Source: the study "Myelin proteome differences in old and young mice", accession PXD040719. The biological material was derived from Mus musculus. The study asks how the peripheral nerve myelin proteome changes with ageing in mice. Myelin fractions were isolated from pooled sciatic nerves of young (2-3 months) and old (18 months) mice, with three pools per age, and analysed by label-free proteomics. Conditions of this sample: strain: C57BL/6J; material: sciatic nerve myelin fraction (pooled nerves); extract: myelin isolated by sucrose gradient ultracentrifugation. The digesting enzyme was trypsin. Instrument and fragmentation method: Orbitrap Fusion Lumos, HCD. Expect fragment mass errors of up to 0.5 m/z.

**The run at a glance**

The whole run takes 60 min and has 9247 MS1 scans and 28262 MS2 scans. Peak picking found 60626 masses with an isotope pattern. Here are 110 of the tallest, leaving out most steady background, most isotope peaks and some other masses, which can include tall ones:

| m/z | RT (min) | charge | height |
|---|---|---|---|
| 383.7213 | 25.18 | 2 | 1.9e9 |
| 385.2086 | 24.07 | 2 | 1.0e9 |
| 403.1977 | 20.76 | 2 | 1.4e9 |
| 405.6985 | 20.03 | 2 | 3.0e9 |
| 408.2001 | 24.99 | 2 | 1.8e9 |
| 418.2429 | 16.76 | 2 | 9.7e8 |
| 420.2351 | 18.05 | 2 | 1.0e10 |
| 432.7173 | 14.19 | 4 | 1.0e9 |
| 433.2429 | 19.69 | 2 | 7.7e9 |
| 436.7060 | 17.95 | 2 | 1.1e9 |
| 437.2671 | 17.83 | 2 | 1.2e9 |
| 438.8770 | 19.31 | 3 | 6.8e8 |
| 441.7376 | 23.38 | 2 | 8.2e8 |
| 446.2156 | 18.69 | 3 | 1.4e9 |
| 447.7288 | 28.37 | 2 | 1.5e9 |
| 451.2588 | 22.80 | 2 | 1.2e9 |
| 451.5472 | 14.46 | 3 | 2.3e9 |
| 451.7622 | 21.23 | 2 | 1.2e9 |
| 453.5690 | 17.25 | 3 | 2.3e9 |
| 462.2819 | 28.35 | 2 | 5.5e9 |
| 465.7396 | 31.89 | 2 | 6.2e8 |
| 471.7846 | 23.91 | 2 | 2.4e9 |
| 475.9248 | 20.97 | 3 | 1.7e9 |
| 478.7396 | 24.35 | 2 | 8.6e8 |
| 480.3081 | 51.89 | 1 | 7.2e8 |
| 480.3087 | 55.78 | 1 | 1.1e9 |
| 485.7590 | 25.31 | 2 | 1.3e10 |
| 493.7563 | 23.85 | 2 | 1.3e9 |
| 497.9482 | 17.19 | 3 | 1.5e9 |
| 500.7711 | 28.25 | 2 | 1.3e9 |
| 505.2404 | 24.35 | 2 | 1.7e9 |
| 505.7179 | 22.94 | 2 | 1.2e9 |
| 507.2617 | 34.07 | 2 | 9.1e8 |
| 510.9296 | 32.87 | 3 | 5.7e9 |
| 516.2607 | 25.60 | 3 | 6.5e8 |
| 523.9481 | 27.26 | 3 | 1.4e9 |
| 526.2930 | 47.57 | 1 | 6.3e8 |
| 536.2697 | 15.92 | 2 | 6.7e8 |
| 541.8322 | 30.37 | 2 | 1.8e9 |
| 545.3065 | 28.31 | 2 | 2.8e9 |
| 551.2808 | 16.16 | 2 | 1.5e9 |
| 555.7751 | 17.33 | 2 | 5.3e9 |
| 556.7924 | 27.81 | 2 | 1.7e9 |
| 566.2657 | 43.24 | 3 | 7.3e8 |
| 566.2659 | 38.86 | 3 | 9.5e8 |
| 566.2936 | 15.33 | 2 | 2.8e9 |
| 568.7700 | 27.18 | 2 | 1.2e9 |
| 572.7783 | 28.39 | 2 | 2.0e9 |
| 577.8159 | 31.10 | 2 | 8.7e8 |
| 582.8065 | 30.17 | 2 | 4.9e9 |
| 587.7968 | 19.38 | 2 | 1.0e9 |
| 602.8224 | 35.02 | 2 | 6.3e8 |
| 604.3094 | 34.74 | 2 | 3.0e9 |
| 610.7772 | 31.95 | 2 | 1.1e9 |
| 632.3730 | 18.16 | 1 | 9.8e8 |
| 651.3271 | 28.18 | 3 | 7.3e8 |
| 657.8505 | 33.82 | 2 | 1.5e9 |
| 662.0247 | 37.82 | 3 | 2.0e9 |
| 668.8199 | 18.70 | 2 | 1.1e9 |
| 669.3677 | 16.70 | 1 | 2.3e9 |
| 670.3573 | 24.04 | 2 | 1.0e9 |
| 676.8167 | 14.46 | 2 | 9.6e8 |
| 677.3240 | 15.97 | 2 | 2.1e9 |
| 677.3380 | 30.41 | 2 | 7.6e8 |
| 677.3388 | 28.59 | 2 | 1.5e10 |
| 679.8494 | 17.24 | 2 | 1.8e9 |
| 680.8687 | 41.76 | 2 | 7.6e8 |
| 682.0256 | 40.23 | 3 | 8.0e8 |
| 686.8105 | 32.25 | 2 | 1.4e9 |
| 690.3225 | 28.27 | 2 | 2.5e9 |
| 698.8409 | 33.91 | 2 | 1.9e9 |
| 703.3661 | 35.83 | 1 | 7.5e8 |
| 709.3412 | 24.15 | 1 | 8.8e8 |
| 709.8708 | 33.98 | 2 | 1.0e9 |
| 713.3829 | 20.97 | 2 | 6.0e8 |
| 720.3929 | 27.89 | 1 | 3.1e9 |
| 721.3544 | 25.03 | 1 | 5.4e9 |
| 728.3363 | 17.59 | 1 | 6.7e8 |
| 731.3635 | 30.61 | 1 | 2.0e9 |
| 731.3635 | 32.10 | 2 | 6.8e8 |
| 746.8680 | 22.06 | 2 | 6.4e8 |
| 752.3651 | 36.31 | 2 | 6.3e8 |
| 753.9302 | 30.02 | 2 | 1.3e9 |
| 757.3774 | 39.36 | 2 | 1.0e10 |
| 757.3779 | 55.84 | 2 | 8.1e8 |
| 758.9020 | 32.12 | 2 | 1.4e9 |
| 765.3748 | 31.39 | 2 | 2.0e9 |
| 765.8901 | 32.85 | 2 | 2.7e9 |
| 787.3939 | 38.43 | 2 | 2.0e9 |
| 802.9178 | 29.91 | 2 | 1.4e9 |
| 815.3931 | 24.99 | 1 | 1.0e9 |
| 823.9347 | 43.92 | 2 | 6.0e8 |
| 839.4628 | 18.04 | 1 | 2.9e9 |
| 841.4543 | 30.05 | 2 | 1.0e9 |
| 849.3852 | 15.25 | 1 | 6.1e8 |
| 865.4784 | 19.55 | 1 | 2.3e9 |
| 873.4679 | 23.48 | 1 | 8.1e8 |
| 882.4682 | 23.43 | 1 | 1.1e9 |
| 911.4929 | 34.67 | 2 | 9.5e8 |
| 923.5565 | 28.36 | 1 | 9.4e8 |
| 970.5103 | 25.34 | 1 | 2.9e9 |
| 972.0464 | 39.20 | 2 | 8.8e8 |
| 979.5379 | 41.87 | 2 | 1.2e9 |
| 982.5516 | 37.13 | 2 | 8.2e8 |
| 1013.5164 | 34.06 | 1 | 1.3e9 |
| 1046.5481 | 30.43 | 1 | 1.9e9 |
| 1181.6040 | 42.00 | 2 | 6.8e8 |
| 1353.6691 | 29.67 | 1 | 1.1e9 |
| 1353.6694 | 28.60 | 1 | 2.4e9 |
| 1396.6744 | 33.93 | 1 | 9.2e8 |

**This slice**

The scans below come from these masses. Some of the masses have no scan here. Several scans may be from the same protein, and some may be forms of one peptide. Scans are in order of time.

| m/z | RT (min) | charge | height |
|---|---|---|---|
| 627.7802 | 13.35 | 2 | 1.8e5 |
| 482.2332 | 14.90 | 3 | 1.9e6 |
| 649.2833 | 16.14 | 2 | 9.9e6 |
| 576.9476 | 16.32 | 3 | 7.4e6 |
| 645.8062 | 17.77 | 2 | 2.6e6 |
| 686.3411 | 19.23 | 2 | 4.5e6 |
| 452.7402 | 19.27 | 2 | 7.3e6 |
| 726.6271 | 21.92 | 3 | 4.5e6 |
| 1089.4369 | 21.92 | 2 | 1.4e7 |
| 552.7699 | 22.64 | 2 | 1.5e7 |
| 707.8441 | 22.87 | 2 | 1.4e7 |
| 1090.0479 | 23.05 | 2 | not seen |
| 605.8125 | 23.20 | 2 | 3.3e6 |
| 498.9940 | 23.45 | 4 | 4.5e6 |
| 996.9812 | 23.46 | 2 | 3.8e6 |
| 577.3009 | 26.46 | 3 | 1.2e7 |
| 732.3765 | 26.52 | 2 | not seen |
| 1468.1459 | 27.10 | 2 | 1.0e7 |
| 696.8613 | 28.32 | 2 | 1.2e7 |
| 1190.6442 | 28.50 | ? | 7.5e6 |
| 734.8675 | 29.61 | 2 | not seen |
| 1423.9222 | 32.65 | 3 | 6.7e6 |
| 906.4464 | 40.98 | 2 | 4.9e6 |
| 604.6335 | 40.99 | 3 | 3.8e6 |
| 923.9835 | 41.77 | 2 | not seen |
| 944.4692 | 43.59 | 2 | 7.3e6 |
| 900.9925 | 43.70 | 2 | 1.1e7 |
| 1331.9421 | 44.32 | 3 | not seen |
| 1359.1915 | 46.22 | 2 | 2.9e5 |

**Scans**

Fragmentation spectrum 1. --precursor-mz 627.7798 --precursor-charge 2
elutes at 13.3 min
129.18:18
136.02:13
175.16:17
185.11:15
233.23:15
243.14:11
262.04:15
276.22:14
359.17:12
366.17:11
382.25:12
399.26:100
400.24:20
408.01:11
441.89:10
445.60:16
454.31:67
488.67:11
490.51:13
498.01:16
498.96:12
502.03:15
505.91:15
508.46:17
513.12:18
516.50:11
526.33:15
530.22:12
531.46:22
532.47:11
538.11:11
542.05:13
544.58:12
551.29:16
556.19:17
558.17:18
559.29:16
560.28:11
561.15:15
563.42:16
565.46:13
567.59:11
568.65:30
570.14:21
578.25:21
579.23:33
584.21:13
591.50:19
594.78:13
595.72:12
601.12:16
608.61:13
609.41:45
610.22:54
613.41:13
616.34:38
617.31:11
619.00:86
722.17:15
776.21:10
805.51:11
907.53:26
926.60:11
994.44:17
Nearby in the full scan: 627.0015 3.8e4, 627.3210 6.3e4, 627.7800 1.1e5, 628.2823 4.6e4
Fragment matches:
* 619.00 = precursor-H2O 2+
* 454.31 = y9 2+
* 616.34 = y6
* 907.53 = y9
* 175.16 = y1
* 994.44 = y10
* 498.01 = y10 2+
* 559.29 = y5
* 563.42 = y11 2+
* 276.22 = y2
* 243.14 = b2-H2O
* 617.31 = y6 M+1
Possible identities:
1. EMSPGHGPGETR (confidence 99%)
Source protein: Band 4.1-like protein 2 (Epb41l2, O70318)

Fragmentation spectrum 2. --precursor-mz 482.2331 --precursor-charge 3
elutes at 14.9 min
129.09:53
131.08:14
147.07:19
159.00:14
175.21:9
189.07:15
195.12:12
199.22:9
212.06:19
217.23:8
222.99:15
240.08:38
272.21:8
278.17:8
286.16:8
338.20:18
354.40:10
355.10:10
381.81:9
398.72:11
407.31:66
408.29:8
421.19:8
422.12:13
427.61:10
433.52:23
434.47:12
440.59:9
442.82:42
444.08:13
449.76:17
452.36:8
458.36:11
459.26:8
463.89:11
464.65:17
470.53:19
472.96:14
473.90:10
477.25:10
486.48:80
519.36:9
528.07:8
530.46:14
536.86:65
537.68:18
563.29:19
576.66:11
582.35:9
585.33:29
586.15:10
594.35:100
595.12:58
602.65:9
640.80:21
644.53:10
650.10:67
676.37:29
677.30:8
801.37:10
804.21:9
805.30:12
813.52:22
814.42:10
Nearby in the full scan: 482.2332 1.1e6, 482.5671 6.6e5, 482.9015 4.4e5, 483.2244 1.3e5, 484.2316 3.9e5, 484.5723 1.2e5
Fragment matches:
* 594.35 = y10 2+
* 486.48 = y8 2+
* 650.10 = b11 2+
* 407.31 = y6 2+
* 536.86 = y9 2+
* 129.09 = y1-H2O
* 442.82 = y7 2+
* 240.08 = b2-H2O
* 676.37 = y5
* 813.52 = y6
* 563.29 = y4
* 147.07 = y1
* 355.10 = b3-H2O
* 814.42 = y6 M+1
* 677.30 = y5 M+1
* 278.17 = y2
Possible identities:
1. EQDTSAHLERMK (confidence 99%)
Source protein: Myosin-4 (Myh4, Q5SX39) (or a close relative)

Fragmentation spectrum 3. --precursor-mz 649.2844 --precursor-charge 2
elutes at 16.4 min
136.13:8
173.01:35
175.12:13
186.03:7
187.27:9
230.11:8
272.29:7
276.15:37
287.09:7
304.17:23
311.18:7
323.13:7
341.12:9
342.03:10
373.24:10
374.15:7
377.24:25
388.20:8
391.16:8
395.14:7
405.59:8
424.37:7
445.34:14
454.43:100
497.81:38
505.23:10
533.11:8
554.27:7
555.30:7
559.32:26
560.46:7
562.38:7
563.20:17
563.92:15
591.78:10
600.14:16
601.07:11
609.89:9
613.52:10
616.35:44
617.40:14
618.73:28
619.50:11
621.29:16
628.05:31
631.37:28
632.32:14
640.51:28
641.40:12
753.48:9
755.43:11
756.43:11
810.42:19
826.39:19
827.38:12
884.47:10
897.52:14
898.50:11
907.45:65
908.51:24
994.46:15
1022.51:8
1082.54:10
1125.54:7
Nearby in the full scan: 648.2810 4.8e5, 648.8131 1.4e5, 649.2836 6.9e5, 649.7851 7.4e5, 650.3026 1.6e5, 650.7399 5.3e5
Against scan 1, this peptide measures about 43.01 Da heavier. The peaks in common include scan 1's y1, y5, y6, y9, y9 2+, y10, y10 2+ and y11 2+.
Fragment matches:
* 454.43 = y9 2+
* 907.45 = y9
* 616.35 = y6
* 497.81 = y10 2+
* 276.15 = y2 or a2
* 173.01 = b1
* 640.51 = precursor-H2O 2+
* 559.32 = y5
* 377.24 = y7 2+
* 908.51 = y9 M+1
* 304.17 = b2
* 810.42 = y8
* 563.20 = y11 2+
* 994.46 = y10
* 617.40 = y6 M+1
* 175.12 = y1
* 753.48 = y7
* 391.16 = b3
* 388.20 = y3-NH3
* 1022.51 = b10
* 562.38 = b11 2+
* 554.27 = y11-H2O 2+
* 560.46 = y5 M+1
* 1125.54 = y11
* 287.09 = b2-NH3
Possible identities:
1. [+43.0058]-EMSPGHGPGETR (confidence 90%)
Source protein: Band 4.1-like protein 2 (Epb41l2, O70318)

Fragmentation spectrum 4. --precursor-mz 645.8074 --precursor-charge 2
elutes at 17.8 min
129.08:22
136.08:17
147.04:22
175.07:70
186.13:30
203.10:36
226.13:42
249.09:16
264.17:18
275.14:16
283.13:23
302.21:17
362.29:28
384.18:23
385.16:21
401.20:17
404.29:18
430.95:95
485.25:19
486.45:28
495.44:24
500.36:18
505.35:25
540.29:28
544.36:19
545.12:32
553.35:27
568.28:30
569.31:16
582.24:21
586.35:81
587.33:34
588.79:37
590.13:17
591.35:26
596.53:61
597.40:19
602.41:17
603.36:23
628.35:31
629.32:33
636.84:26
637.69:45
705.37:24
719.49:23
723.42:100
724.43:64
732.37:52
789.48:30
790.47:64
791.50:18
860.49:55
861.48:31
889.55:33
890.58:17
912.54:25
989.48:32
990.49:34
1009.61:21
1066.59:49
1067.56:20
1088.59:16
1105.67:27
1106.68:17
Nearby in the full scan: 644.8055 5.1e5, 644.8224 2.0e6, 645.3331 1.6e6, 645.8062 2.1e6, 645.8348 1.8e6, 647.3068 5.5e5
Fragment matches:
* 723.42 = y5
* 430.95 = y6 2+
* 586.35 = y4
* 175.07 = a2 or y1
* 596.53 = y9 2+
* 860.49 = y6
* 203.10 = b2
* 587.33 = y4 M+1
* 989.48 = y7
* 545.12 = y8 2+
* 861.48 = y6 M+1
* 568.28 = b5
* 362.29 = y5 2+
* 540.29 = a5
* 636.84 = precursor-H2O 2+
* 705.37 = b6
* 495.44 = y7 2+
* 485.25 = y3
* 302.21 = b3
* 136.08 = Imm-Y
* 1088.59 = y8
Possible identities:
1. VCVEHHTFYR (confidence 99%)
Source protein: Band 4.1-like protein 2 (Epb41l2, O70318)

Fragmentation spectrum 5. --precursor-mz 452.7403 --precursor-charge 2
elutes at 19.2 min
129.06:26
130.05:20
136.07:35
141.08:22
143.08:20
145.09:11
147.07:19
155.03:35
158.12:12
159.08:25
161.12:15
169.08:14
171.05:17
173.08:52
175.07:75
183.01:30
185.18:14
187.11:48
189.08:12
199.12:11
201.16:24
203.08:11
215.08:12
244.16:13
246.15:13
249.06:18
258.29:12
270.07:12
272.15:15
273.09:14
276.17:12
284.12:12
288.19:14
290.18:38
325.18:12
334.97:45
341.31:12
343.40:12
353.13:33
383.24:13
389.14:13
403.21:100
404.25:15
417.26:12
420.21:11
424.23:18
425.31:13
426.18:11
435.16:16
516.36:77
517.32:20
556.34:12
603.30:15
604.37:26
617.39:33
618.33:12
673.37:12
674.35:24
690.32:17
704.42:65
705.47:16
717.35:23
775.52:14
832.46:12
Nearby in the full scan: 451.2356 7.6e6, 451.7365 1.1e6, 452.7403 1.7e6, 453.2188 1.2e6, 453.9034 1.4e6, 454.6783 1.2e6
Fragment matches:
* 403.21 = y3
* 516.36 = y4
* 175.07 = y1
* 704.42 = y6
* 173.08 = a2
* 290.18 = y2
* 353.13 = y6 2+
* 617.39 = y5
* 183.01 = b2-H2O
* 201.16 = b2
* 517.32 = y4 M+1
* 705.47 = y6 M+1
* 404.25 = y3 M+1
* 272.15 = y2-H2O
* 775.52 = y7
* 288.19 = b3
* 389.14 = b4
* 270.07 = b3-H2O
* 618.33 = y5 M+1
* 158.12 = y1-NH3
Possible identities:
1. EASTLIDR (confidence 99%)
Source protein: Band 4.1-like protein 2 (Epb41l2, O70318)

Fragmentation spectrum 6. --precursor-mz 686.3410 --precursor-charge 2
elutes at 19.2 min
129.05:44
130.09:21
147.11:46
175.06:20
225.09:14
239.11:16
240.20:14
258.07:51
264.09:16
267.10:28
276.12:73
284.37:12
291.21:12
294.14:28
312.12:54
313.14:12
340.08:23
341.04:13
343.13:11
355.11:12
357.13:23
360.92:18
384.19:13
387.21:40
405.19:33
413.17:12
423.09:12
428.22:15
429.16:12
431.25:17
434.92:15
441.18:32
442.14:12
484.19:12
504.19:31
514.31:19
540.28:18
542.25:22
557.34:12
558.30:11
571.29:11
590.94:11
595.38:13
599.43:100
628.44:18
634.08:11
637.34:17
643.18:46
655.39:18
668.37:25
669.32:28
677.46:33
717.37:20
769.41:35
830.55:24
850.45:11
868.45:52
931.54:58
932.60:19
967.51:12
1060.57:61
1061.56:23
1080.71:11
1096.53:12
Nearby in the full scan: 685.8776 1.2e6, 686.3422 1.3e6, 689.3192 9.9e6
Fragment matches:
* 599.43 = y10 2+
* 276.12 = y2
* 1060.57 = y9
* 931.54 = y8
* 312.12 = b3
* 868.45 = b8
* 147.11 = y1 or a2
* 643.18 = y11 2+
* 129.05 = y1-H2O
* 387.21 = y3-H2O
* 769.41 = b7
* 405.19 = y3
* 677.46 = precursor-H2O 2+
* 441.18 = b4
* 504.19 = y4
* 294.14 = b3-H2O
* 830.55 = y7
* 1061.56 = y9 M+1
* 542.25 = b5
* 175.06 = b2
* 717.37 = y6
* 932.60 = y8 M+1
* 514.31 = a5
* 655.39 = b6
* 637.34 = b6-H2O
* 434.92 = b8 2+
* 423.09 = b4-H2O
* 413.17 = a4
* 967.51 = b9
* 442.14 = b4 M+1
* 1096.53 = b10
* 850.45 = b8-H2O
Possible identities:
1. SSHETLNVVEEK (confidence 99%)
Source protein: Band 4.1-like protein 2 (Epb41l2, O70318)

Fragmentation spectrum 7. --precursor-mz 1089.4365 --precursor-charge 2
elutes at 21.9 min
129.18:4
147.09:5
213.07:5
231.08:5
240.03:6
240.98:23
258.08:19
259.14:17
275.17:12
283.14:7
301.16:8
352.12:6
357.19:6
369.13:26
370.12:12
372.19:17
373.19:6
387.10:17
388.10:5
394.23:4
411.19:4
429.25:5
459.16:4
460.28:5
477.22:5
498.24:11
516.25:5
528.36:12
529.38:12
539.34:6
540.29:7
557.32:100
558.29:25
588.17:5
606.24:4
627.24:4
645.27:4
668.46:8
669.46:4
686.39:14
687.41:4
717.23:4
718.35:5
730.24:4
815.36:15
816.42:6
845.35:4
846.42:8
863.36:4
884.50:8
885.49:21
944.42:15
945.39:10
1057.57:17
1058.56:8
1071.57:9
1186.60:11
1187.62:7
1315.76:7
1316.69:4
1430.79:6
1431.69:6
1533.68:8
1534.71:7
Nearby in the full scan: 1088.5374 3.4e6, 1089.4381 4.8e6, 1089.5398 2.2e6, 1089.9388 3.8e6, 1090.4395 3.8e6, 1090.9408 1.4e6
Fragment matches:
* 557.32 = y6
* 369.13 = b3-H2O
* 558.29 = y6 M+1
* 240.98 = b2-H2O
* 258.08 = y3-NH3
* 259.14 = b2
* 1057.57 = y10
* 387.10 = b3
* 815.36 = y8
* 944.42 = y9
* 686.39 = y7
* 275.17 = y3
* 498.24 = b4-H2O
* 1186.60 = y11
* 945.39 = y9 M+1
* 668.46 = y7-H2O
* 1533.68 = y14
* 1058.56 = y10 M+1
* 846.42 = b7-NH3
* 1315.76 = y12
* 540.29 = y6-NH3
* 1534.71 = y14 M+1
* 1187.62 = y11 M+1
* 1431.69 = y13 M+1
* 1430.79 = y13
* 539.34 = y6-H2O
* 816.42 = y8 M+1
* 388.10 = b3 M+1
* 231.08 = a2
* 460.28 = y5
* 147.09 = y1
* 516.25 = b4
* 845.35 = b7-H2O
* 1316.69 = y12 M+1
* 687.41 = y7 M+1
* 129.18 = y1-H2O
* 730.24 = b6-H2O
* 627.24 = b5-H2O
* 669.46 = y7-H2O M+1
* 645.27 = b5
* 863.36 = b7
Possible identities:
1. EEQEECDEELEEEPGQGAK (confidence 99%)
Source protein: Band 4.1-like protein 2 (Epb41l2, O70318)

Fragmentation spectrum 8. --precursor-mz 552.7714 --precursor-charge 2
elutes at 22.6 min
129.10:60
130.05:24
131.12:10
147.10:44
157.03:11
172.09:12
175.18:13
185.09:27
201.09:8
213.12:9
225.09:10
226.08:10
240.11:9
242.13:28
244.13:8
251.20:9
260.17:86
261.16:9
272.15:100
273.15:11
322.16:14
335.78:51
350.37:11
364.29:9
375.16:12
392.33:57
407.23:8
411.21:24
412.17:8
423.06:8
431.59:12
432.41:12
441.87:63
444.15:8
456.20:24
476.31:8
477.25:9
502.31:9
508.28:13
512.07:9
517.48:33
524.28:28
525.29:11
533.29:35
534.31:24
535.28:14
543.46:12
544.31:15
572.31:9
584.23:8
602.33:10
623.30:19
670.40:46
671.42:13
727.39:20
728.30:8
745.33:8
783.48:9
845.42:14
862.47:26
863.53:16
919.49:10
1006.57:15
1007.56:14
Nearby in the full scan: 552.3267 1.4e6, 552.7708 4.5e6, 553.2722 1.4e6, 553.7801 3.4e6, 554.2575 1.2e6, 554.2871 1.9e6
Fragment matches:
* 272.15 = b3
* 260.17 = y2
* 129.10 = y1-H2O
* 335.78 = y6 2+
* 670.40 = y6
* 147.10 = y1
* 533.29 = y5
* 242.13 = y2-H2O
* 845.42 = b8
* 671.42 = y6 M+1
* 572.31 = b5
* 476.31 = y4
* 244.13 = a3
* 407.23 = a4
Possible identities:
1. DVGYHGSEIK (confidence 98%)
Source protein: Arylsulfatase J (Arsj, Q8BM89)

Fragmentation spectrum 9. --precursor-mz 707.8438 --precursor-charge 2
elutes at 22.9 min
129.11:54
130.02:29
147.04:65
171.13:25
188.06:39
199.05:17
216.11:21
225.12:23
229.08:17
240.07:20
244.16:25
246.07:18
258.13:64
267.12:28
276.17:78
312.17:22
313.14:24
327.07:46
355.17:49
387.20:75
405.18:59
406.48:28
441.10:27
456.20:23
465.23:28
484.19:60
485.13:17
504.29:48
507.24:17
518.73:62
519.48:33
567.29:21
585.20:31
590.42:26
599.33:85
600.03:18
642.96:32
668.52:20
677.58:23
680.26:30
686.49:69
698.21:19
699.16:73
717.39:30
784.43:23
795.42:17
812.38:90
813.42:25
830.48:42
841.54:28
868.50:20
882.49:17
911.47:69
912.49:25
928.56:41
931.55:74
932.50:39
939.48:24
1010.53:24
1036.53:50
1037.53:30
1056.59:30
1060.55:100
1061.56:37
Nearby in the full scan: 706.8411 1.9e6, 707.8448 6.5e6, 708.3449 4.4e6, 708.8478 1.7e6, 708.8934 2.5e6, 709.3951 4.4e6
Relative to scan 6, the neutral mass is about 43.01 Da heavier. The peaks in common include scan 6's y3, y4, y6, y7, y8, y9, y10 2+ and y11 2+. Shifted by that mass: that scan's b3 to 355.17, b4 to 484.19, b5 to 585.20, b7 to 812.38, b8 to 911.47.
Fragment matches:
* 1060.55 = y9
* 812.38 = b7
* 599.33 = y10 2+
* 276.17 = y2
* 931.55 = y8
* 699.16 = precursor-H2O 2+
* 911.47 = b8
* 147.04 = y1
* 484.19 = b4
* 405.18 = y3
* 129.11 = y1-H2O
* 355.17 = b3
* 504.29 = y4
* 327.07 = a3
* 830.48 = y7
* 932.50 = y8 M+1
* 1061.56 = y9 M+1
* 642.96 = y11 2+
* 585.20 = b5
* 717.39 = y6
* 912.49 = b8 M+1
* 1010.53 = b9
* 784.43 = a7
* 456.20 = a4
* 567.29 = b5-H2O
* 485.13 = b4 M+1
* 795.42 = b7-NH3
Possible identities:
1. [+43.0058]-SSHETLNVVEEK (confidence 90%)
Source protein: Band 4.1-like protein 2 (Epb41l2, O70318)

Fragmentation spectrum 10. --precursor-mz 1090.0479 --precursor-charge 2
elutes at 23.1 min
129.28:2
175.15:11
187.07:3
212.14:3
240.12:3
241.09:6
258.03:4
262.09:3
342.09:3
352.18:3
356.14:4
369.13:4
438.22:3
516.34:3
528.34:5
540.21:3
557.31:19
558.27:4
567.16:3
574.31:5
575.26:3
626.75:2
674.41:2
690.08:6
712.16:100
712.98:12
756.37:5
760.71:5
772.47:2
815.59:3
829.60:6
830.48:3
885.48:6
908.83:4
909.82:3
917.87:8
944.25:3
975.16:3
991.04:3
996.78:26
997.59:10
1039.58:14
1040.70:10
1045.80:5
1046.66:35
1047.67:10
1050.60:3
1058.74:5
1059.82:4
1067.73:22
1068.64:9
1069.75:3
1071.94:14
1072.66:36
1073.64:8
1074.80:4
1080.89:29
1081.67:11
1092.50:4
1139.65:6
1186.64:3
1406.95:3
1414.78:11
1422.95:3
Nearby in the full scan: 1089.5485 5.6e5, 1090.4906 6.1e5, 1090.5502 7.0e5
Fragment matches:
* 712.16 = y14 2+
* 1080.89 = precursor-H2O 2+
* 996.78 = y21 2+
* 557.31 = y5-NH3
* 1039.58 = y10
* 175.15 = y1
* 1040.70 = y10 M+1
* 917.87 = y19 2+
* 1139.65 = b13
* 829.60 = y8
* 756.37 = b9
* 574.31 = y5
* 558.27 = y5-NH3 M+1
* 262.09 = y2
* 187.07 = b2
* 830.48 = y8 M+1
* 1406.95 = b16
* 1422.95 = y14
* 772.47 = y7
Possible identities:
1. GEGTPAAGDGLGRPLGPTPSQSR via the M+1 peak (confidence 90%)
Source protein: Solute carrier family 12 member 2 (Slc12a2, P55012)

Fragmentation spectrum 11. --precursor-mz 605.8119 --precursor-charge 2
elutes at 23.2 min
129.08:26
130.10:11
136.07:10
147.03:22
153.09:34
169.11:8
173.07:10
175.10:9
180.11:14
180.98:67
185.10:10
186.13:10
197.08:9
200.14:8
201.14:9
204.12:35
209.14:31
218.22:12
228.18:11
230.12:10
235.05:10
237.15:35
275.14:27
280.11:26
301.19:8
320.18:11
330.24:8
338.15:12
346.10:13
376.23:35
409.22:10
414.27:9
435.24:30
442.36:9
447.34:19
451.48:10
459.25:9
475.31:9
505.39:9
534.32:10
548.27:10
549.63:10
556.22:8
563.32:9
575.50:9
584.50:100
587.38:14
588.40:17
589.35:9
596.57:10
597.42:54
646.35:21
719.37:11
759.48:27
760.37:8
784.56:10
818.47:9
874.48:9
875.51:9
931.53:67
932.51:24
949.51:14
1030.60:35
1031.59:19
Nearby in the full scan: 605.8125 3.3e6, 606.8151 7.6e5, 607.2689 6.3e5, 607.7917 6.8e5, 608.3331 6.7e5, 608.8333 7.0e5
Fragment matches:
* 180.98 = b1
* 931.53 = y10
* 1030.60 = y11
* 204.12 = y2
* 376.23 = y4
* 153.09 = a1
* 759.48 = y8
* 275.14 = y3
* 280.11 = b2
* 129.08 = y1-H2O
* 932.51 = y10 M+1
* 147.03 = y1
* 646.35 = y7
* 1031.59 = y11 M+1
* 719.37 = b7-NH3
* 186.13 = y2-H2O
* 475.31 = y5
* 589.35 = y6
* 874.48 = y9
* 760.37 = y8 M+1
Possible identities:
1. [+43.0058]-HVGDLGNVTAGK (confidence 90%)
Source protein: Superoxide dismutase [Cu-Zn] (Sod1, P08228)

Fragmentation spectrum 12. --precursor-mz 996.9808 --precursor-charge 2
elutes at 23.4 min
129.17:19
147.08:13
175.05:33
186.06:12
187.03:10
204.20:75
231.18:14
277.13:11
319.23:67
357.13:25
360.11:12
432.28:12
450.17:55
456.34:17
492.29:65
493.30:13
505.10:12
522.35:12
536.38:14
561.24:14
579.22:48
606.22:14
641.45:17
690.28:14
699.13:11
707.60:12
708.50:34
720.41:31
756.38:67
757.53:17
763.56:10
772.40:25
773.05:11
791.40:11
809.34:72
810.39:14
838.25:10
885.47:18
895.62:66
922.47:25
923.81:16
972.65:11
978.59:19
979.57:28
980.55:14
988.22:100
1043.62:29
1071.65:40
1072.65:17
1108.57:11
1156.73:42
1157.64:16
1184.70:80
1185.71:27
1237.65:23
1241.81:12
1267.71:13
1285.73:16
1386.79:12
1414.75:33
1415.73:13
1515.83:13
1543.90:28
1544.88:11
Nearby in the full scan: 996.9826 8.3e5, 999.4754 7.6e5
Fragment matches:
* 988.22 = precursor-H2O 2+
* 1184.70 = b11
* 204.20 = y2
* 809.34 = y7
* 319.23 = y3
* 756.38 = b7
* 895.62 = b16 2+
* 450.17 = y4
* 579.22 = y5
* 1071.65 = b10
* 708.50 = y6
* 1414.75 = b13
* 1043.62 = a10
* 1543.90 = b14
* 1185.71 = b11 M+1
* 357.13 = b3
* 772.40 = b14 2+
* 922.47 = y8
* 1237.65 = y11
* 129.17 = a1 or y1-H2O
* 885.47 = b8
* 456.34 = b4
* 757.53 = b7 M+1
* 1072.65 = b10 M+1
* 641.45 = b6
* 1285.73 = b12
* 561.24 = y5-H2O
* 810.39 = y7 M+1
* 536.38 = b10 2+
* 690.28 = y6-H2O
* 1267.71 = b12-H2O
* 1515.83 = a14
* 147.08 = y1
* 1415.73 = b13 M+1
* 186.06 = y2-H2O
* 432.28 = y4-H2O
* 1386.79 = a13
* 791.40 = y7-H2O
* 972.65 = b9
* 1544.88 = b14 M+1
* 1108.57 = y10
* 838.25 = b15 2+
Possible identities:
1. RAEVGKDESVITEEMN[+0.9840]GK (confidence 99%)
Source protein: Band 4.1-like protein 2 (Epb41l2, O70318)

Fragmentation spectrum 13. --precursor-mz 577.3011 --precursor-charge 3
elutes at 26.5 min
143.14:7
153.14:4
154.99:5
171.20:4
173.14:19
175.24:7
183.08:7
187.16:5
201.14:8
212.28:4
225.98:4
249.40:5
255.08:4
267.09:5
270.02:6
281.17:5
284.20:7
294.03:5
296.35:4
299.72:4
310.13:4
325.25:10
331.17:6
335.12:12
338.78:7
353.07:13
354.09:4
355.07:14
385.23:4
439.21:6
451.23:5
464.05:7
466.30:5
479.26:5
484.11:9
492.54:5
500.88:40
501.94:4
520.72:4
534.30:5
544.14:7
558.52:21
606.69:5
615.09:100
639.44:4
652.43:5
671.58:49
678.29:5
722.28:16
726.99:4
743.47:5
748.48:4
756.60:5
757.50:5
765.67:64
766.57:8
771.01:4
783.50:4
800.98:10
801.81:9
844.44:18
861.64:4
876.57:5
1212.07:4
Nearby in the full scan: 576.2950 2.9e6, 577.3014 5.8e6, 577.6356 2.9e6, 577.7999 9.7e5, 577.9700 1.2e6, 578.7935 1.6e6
Relative to scan 5, this peptide measures about 825.42 Da heavier. Recurring here: scan 5's b2 and y1. Moved by the same mass, divided by the ion's charge: scan 5's y6 2+ to 765.67 (y13 2+ here).
Fragment matches:
* 615.09 = y10 2+
* 765.67 = y13 2+
* 671.58 = y11 2+
* 500.88 = y8 2+
* 558.52 = y9 2+
* 173.14 = a2
* 844.44 = y7
* 722.28 = y12 2+
* 800.98 = y14 2+
* 484.11 = b5-H2O or b9-NH3 2+
* 201.14 = b2
* 183.08 = b2-H2O
* 175.24 = y1
* 451.23 = y3
Possible identities:
1. EASTLIDRPAPQFER (confidence 99%)
Source protein: Band 4.1-like protein 2 (Epb41l2, O70318)

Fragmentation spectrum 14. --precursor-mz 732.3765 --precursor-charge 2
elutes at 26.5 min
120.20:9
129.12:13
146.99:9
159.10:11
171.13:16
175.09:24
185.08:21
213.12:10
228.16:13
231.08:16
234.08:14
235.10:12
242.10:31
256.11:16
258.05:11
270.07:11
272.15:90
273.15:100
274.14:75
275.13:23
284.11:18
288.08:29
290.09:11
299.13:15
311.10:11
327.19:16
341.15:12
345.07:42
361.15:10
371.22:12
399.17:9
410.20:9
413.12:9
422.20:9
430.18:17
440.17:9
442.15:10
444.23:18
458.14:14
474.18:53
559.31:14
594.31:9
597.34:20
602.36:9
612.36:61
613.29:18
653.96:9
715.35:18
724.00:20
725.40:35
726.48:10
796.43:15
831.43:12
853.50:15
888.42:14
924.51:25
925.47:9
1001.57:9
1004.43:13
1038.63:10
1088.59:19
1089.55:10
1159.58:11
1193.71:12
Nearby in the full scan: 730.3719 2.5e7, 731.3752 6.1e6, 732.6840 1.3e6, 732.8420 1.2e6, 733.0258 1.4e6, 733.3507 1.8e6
Fragment matches: no ion series assigned
Possible identities: not identified

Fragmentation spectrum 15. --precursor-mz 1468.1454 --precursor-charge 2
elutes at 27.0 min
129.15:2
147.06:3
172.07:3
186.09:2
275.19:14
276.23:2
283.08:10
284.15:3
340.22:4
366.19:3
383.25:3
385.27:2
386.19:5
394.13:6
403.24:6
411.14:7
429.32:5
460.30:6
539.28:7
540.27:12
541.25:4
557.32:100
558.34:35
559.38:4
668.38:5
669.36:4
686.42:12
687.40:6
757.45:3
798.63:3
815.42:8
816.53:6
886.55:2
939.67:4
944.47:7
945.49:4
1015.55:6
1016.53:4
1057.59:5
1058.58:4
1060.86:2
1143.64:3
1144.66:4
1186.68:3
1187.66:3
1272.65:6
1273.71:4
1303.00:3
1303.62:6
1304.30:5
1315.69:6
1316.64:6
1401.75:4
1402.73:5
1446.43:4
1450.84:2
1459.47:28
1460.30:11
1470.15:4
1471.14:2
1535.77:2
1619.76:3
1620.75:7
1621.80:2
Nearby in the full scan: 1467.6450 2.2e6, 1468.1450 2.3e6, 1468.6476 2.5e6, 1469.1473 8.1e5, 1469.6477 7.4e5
Fragment matches:
* 557.32 = y6
* 558.34 = y6 M+1
* 1459.47 = precursor-NH3 2+
* 275.19 = y3
* 540.27 = y6-NH3
* 686.42 = y7
* 815.42 = y8
* 944.47 = y9
* 539.28 = y6-H2O
* 1315.69 = y12
* 1316.64 = y12 M+1
* 1272.65 = b11
* 1015.55 = b9
* 687.40 = y7 M+1
* 403.24 = y4
* 386.19 = y4-NH3
* 668.38 = y7-H2O
* 1057.59 = y10
* 1016.53 = b9 M+1
* 1273.71 = b11 M+1
* 1401.75 = b12
* 541.25 = y6-NH3 M+1
* 945.49 = y9 M+1
* 757.45 = b7
* 147.06 = y1
* 1186.68 = y11
* 1619.76 = b14
* 1187.66 = y11 M+1
* 1143.64 = b10
* 385.27 = y4-H2O
* 129.15 = y1-H2O
* 886.55 = b8
Possible identities:
1. VTEGTIREEQEECDEELEEEPGQGAK via the M+1 peak (confidence 99%)
Source protein: Band 4.1-like protein 2 (Epb41l2, O70318)

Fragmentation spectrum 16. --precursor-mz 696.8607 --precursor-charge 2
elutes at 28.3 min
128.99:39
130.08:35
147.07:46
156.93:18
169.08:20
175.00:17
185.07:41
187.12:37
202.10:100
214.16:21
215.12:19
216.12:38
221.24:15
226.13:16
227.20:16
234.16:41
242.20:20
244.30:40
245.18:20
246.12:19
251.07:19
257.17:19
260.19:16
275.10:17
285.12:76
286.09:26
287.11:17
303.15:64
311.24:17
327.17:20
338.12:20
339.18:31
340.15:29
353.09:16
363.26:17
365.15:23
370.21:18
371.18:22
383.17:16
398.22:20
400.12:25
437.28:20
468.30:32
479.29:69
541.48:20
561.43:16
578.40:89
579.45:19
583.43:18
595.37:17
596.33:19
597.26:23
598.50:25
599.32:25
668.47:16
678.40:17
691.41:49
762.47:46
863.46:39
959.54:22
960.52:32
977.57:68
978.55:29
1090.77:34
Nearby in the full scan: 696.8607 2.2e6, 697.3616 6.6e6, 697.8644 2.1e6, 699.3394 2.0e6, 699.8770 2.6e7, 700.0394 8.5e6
Fragment matches:
* 202.10 = b2
* 578.40 = y5
* 285.12 = b3-H2O
* 479.29 = y4
* 977.57 = y9
* 303.15 = b3
* 691.41 = y6
* 762.47 = y7
* 147.07 = y1
* 234.16 = y2
* 185.07 = b2-NH3
* 863.46 = y8
* 1090.77 = y10
* 978.55 = y9 M+1
* 365.15 = y3
* 959.54 = y9-H2O
* 398.22 = b4-H2O
* 596.33 = y11 2+
* 579.45 = y5 M+1
* 275.10 = a3
Possible identities:
1. SNTLNTAIVNMSK (confidence 99%)
Source protein: Catenin alpha-3 (Ctnna3, Q65CL1)

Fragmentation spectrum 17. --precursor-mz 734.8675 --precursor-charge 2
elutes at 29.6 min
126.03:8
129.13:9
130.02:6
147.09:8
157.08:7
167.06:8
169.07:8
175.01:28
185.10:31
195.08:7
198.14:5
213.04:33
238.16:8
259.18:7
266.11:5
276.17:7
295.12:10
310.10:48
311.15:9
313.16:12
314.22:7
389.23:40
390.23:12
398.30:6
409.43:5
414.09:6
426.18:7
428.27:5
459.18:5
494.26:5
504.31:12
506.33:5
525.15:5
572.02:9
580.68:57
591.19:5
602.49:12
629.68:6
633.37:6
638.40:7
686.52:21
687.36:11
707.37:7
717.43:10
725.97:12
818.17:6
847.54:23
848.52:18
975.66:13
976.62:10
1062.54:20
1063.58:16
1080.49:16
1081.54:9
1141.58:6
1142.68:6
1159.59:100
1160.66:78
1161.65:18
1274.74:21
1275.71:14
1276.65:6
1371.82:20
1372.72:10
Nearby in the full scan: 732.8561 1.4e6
Fragment matches:
* 1159.59 = y10
* 1160.66 = y10 M+1
* 580.68 = y10 2+
* 310.10 = b3
* 389.23 = y3
* 175.01 = y1
* 847.54 = y7
* 686.52 = y12 2+
* 1274.74 = y11
* 1062.54 = y9
* 1371.82 = y12
* 1063.58 = y9 M+1
* 1080.49 = b10
* 1275.71 = y11 M+1
* 975.66 = y8
* 725.97 = precursor-H2O 2+
* 504.31 = y4
* 390.23 = y3 M+1
* 1372.72 = y12 M+1
* 717.43 = b7-H2O or y6-NH3
* 976.62 = y8 M+1
* 1081.54 = b10 M+1
* 167.06 = a2
* 195.08 = b2
* 707.37 = a7
* 157.08 = y1-H2O
* 276.17 = y2
* 259.18 = y2-NH3
* 1142.68 = y10-NH3
* 633.37 = y5
* 1141.58 = y10-H2O
* 494.26 = b5
Possible identities:
1. PPDPSQLTEDITR (confidence 99%)
Source protein: Band 4.1-like protein 2 (Epb41l2, O70318)

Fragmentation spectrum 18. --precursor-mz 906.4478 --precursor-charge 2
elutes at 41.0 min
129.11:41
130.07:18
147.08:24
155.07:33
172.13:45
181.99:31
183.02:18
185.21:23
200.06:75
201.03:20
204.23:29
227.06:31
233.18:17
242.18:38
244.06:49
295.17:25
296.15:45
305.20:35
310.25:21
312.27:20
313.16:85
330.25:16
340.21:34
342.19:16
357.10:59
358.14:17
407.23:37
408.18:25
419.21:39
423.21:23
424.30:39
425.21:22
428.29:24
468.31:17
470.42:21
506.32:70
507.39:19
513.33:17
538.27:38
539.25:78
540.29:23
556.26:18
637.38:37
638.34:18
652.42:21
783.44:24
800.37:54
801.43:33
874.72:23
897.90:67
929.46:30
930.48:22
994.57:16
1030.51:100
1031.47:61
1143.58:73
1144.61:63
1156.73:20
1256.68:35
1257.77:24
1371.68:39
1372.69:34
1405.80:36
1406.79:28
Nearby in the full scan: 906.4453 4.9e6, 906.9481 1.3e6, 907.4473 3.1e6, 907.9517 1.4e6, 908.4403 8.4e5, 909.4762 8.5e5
Fragment matches:
* 1030.51 = y9
* 313.16 = b3
* 539.25 = b5-NH3
* 200.06 = b2
* 1143.58 = y10
* 506.32 = y5
* 1144.61 = y10 M+1
* 1031.47 = y9 M+1
* 800.37 = y7
* 172.13 = a2
* 296.15 = b3-NH3
* 129.11 = y1-H2O
* 424.30 = b4-NH3
* 1371.68 = y12
* 419.21 = y4
* 538.27 = b5-H2O
* 637.38 = y6
* 1256.68 = y11
* 305.20 = y3
* 1372.69 = y12 M+1
* 801.43 = y7 M+1
* 929.46 = y8
* 204.23 = y2
* 295.17 = b3-H2O
* 1257.77 = y11 M+1
* 147.08 = y1
* 783.44 = y7-NH3
* 423.21 = b4-H2O
* 540.29 = b5-NH3 M+1
* 930.48 = y8 M+1
* 652.42 = b6-NH3
* 507.39 = y5 M+1
* 556.26 = b5
* 638.34 = y6 M+1
* 994.57 = b9-H2O
Possible identities:
1. QALQDLLTEYMSNTGK (confidence 99%)
Source protein: Catenin alpha-3 (Ctnna3, Q65CL1)

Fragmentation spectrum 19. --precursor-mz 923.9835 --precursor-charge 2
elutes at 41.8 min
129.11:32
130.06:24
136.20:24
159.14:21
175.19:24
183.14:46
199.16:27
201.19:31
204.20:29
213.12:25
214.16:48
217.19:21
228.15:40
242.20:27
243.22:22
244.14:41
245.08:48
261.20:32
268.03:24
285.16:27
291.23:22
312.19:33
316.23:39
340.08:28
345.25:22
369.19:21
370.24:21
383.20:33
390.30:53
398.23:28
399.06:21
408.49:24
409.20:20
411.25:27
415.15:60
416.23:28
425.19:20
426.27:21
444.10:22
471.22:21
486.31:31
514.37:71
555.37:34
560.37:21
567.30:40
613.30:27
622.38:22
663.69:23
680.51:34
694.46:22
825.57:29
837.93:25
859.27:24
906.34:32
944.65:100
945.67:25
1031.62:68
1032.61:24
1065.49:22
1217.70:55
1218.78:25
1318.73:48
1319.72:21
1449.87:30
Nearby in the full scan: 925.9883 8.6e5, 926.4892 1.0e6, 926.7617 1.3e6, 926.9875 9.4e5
Fragment matches:
* 944.65 = y10
* 1031.62 = y11
* 1217.70 = y12
* 390.30 = y4
* 1318.73 = y13
* 129.11 = y1-H2O
* 486.31 = y5-NH3
* 1449.87 = y14
* 204.20 = y2
* 398.23 = b5
* 242.20 = a3
* 1218.78 = y12 M+1
* 945.67 = y10 M+1
* 1032.61 = y11 M+1
* 291.23 = y3
* 560.37 = y6
* 370.24 = a5
* 159.14 = Imm-W
* 1319.72 = y13 M+1
Possible identities:
1. IGVGAMTWSPLACGIVSGK (confidence 99%)
Source protein: Voltage-gated potassium channel subunit beta-2 (Kcnab2, P62482)

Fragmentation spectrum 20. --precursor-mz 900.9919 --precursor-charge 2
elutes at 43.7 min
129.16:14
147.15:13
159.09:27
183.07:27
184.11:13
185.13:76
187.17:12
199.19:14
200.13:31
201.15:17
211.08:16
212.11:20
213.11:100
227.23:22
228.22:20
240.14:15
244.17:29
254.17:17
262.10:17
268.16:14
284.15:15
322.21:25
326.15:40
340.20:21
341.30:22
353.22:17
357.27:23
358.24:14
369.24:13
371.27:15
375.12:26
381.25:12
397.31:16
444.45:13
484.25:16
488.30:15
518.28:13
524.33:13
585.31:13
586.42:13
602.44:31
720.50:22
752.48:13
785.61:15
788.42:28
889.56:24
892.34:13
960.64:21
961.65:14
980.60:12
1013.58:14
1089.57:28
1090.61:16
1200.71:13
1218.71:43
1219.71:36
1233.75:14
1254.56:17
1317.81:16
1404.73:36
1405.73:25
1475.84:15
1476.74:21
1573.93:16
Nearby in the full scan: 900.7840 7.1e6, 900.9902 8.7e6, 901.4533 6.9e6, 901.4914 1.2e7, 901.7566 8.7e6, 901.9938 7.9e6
Fragment matches:
* 213.11 = b2
* 185.13 = a2
* 1218.71 = y10
* 326.15 = b3
* 1219.71 = y10 M+1
* 1404.73 = y12
* 602.44 = y5
* 244.17 = y2-H2O
* 788.42 = y6
* 1089.57 = y9
* 159.09 = Imm-W
* 375.12 = y3
* 1405.73 = y12 M+1
* 889.56 = y7
* 357.27 = y3-H2O
* 960.64 = y8
* 262.10 = y2
* 397.31 = b4
* 1317.81 = y11
* 484.25 = b5
* 1090.61 = y9 M+1
* 488.30 = y4
* 1475.84 = y13
* 961.65 = y8 M+1
* 1013.58 = b10
* 129.16 = y1-H2O
* 892.34 = precursor-H2O 2+
* 585.31 = y5-NH3
* 147.15 = y1
* 369.24 = a4
Possible identities:
1. VLLASVEEATWNLLDK (confidence 99%)
Source protein: Catenin alpha-3 (Ctnna3, Q65CL1)

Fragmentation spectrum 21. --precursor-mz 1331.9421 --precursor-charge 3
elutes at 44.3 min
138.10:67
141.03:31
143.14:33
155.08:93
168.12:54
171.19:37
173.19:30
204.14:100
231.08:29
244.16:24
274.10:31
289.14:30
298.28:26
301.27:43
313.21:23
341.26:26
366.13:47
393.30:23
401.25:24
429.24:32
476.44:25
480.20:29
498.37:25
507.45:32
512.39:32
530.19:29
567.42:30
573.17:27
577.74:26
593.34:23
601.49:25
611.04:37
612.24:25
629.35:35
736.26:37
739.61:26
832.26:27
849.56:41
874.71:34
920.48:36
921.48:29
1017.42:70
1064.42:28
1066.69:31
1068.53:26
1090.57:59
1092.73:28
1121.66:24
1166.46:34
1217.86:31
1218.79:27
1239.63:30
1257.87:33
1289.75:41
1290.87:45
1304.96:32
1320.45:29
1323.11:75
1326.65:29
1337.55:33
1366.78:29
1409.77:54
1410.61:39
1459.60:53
Fragment matches:
* 1090.57 = y10
* 1459.60 = y28 2+
* 1289.75 = y13
* 849.56 = y7 or b8
* 736.26 = y6
* 171.19 = b2
* 920.48 = y8
* 143.14 = a2
* 1257.87 = y24 2+
* 507.45 = y4
* 1366.78 = y26 2+
* 341.26 = b4
* 476.44 = a5
* 393.30 = y3
* 313.21 = a4
Possible identities:
1. GILGYTEDQVVSCDFNSN[+0.9840]SHSSTFDAGAGIALNDNFVK (confidence 40%)
2. GILGYTEDQVVSCDFN[+0.9840]SNSHSSTFDAGAGIALNDNFVK (confidence 35%)
3. other (confidence 25%)
The fragments leave the site open.
Source protein: Glyceraldehyde-3-phosphate dehydrogenase (Gapdh, P16858), if the peptide is right

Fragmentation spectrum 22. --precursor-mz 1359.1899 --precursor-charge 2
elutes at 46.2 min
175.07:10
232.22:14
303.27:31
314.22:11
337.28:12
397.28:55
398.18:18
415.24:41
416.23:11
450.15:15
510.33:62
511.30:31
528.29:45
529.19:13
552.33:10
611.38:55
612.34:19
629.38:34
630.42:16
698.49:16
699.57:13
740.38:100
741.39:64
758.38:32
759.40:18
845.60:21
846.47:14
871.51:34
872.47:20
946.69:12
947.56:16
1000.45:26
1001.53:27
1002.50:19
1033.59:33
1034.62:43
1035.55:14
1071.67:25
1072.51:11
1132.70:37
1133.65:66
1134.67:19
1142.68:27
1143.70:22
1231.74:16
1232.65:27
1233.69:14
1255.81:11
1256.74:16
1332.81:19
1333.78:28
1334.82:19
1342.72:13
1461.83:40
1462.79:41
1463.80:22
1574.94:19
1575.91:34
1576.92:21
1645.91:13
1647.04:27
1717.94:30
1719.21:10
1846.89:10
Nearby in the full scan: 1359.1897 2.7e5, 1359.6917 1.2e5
Fragment matches:
* 1462.79 = y13 M+1
* 1461.83 = y13
* 1132.70 = y10
* 1033.59 = y9
* 303.27 = y3
* 1142.68 = y21-H2O 2+
* 1001.53 = b9
* 845.60 = y7
* 872.47 = b8
* 1332.81 = y12
* 1574.94 = y14
* 1002.50 = b9 M+1
* 759.40 = b7
* 698.49 = y6
* 1231.74 = y11
* 1256.74 = b12
* 630.42 = b6
* 846.47 = y7 M+1
* 232.22 = y2
* 1645.91 = y15
* 946.69 = y8
* 416.23 = b4
* 175.07 = y1
Possible identities:
1. [+43.0058]-AAETLTELEAAIETVVSTFFTFAGR (confidence 75%)
2. other (confidence 25%)
Source protein: Protein S100-A13 (S100a13, P97352), if the peptide is right

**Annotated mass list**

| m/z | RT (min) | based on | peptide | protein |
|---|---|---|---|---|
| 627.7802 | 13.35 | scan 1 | EMSPGHGPGETR | Epb41l2 |
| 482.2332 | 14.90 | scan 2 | EQDTSAHLERMK | Myh4 (or a close relative) |
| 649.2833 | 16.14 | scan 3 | [+43.0058]-EMSPGHGPGETR | Epb41l2 |
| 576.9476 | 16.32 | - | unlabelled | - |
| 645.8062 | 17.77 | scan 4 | VCVEHHTFYR | Epb41l2 |
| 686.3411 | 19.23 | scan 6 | SSHETLNVVEEK | Epb41l2 |
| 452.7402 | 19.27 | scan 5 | EASTLIDR | Epb41l2 |
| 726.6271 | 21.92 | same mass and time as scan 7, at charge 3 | EEQEECDEELEEEPGQGAK | Epb41l2 |
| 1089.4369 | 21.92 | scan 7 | EEQEECDEELEEEPGQGAK | Epb41l2 |
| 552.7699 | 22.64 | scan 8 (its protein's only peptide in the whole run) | DVGYHGSEIK | Arsj (rests on one peptide) |
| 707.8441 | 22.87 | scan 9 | [+43.0058]-SSHETLNVVEEK | Epb41l2 |
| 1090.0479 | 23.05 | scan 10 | GEGTPAAGDGLGRPLGPTPSQSR via the M+1 peak | Slc12a2 |
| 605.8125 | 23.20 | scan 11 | [+43.0058]-HVGDLGNVTAGK | Sod1 |
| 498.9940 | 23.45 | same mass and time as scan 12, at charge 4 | RAEVGKDESVITEEMN[+0.9840]GK | Epb41l2 |
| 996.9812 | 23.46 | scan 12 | RAEVGKDESVITEEMN[+0.9840]GK | Epb41l2 |
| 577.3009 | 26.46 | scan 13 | EASTLIDRPAPQFER | Epb41l2 |
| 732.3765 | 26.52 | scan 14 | unlabelled | - |
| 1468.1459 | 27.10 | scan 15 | VTEGTIREEQEECDEELEEEPGQGAK via the M+1 peak | Epb41l2 |
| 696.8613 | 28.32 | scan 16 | SNTLNTAIVNMSK | Ctnna3 |
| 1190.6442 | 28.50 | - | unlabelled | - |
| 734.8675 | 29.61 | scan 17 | PPDPSQLTEDITR | Epb41l2 |
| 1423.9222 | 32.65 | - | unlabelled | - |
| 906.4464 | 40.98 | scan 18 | QALQDLLTEYMSNTGK | Ctnna3 |
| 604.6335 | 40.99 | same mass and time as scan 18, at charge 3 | QALQDLLTEYMSNTGK | Ctnna3 |
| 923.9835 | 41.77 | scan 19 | IGVGAMTWSPLACGIVSGK | Kcnab2 |
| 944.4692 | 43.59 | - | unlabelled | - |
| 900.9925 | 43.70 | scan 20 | VLLASVEEATWNLLDK | Ctnna3 |
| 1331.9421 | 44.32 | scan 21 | GILGYTEDQVVSCDFNSN[+0.9840]SHSSTFDAGAGIALNDNFVK (only a guess) | Gapdh, if the peptide is right |
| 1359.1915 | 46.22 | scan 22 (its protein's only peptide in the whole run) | [+43.0058]-AAETLTELEAAIETVVSTFFTFAGR (uncertain) | S100a13, if the peptide is right (rests on one peptide) |

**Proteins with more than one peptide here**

- Scans 1, 3, 4, 5, 6, 7, 9, 12, 13, 15 and 17: 9 peptides of Band 4.1-like protein 2 (Epb41l2, O70318). These scans cover residues 291-303, 480-489, 520-534, 665-676, 678-707 and 744-769 of its 988 residues.
- Scans 16, 18 and 20: 3 peptides of Catenin alpha-3 (Ctnna3, Q65CL1). These scans cover residues 57-72, 337-352 and 356-368 of its 895 residues.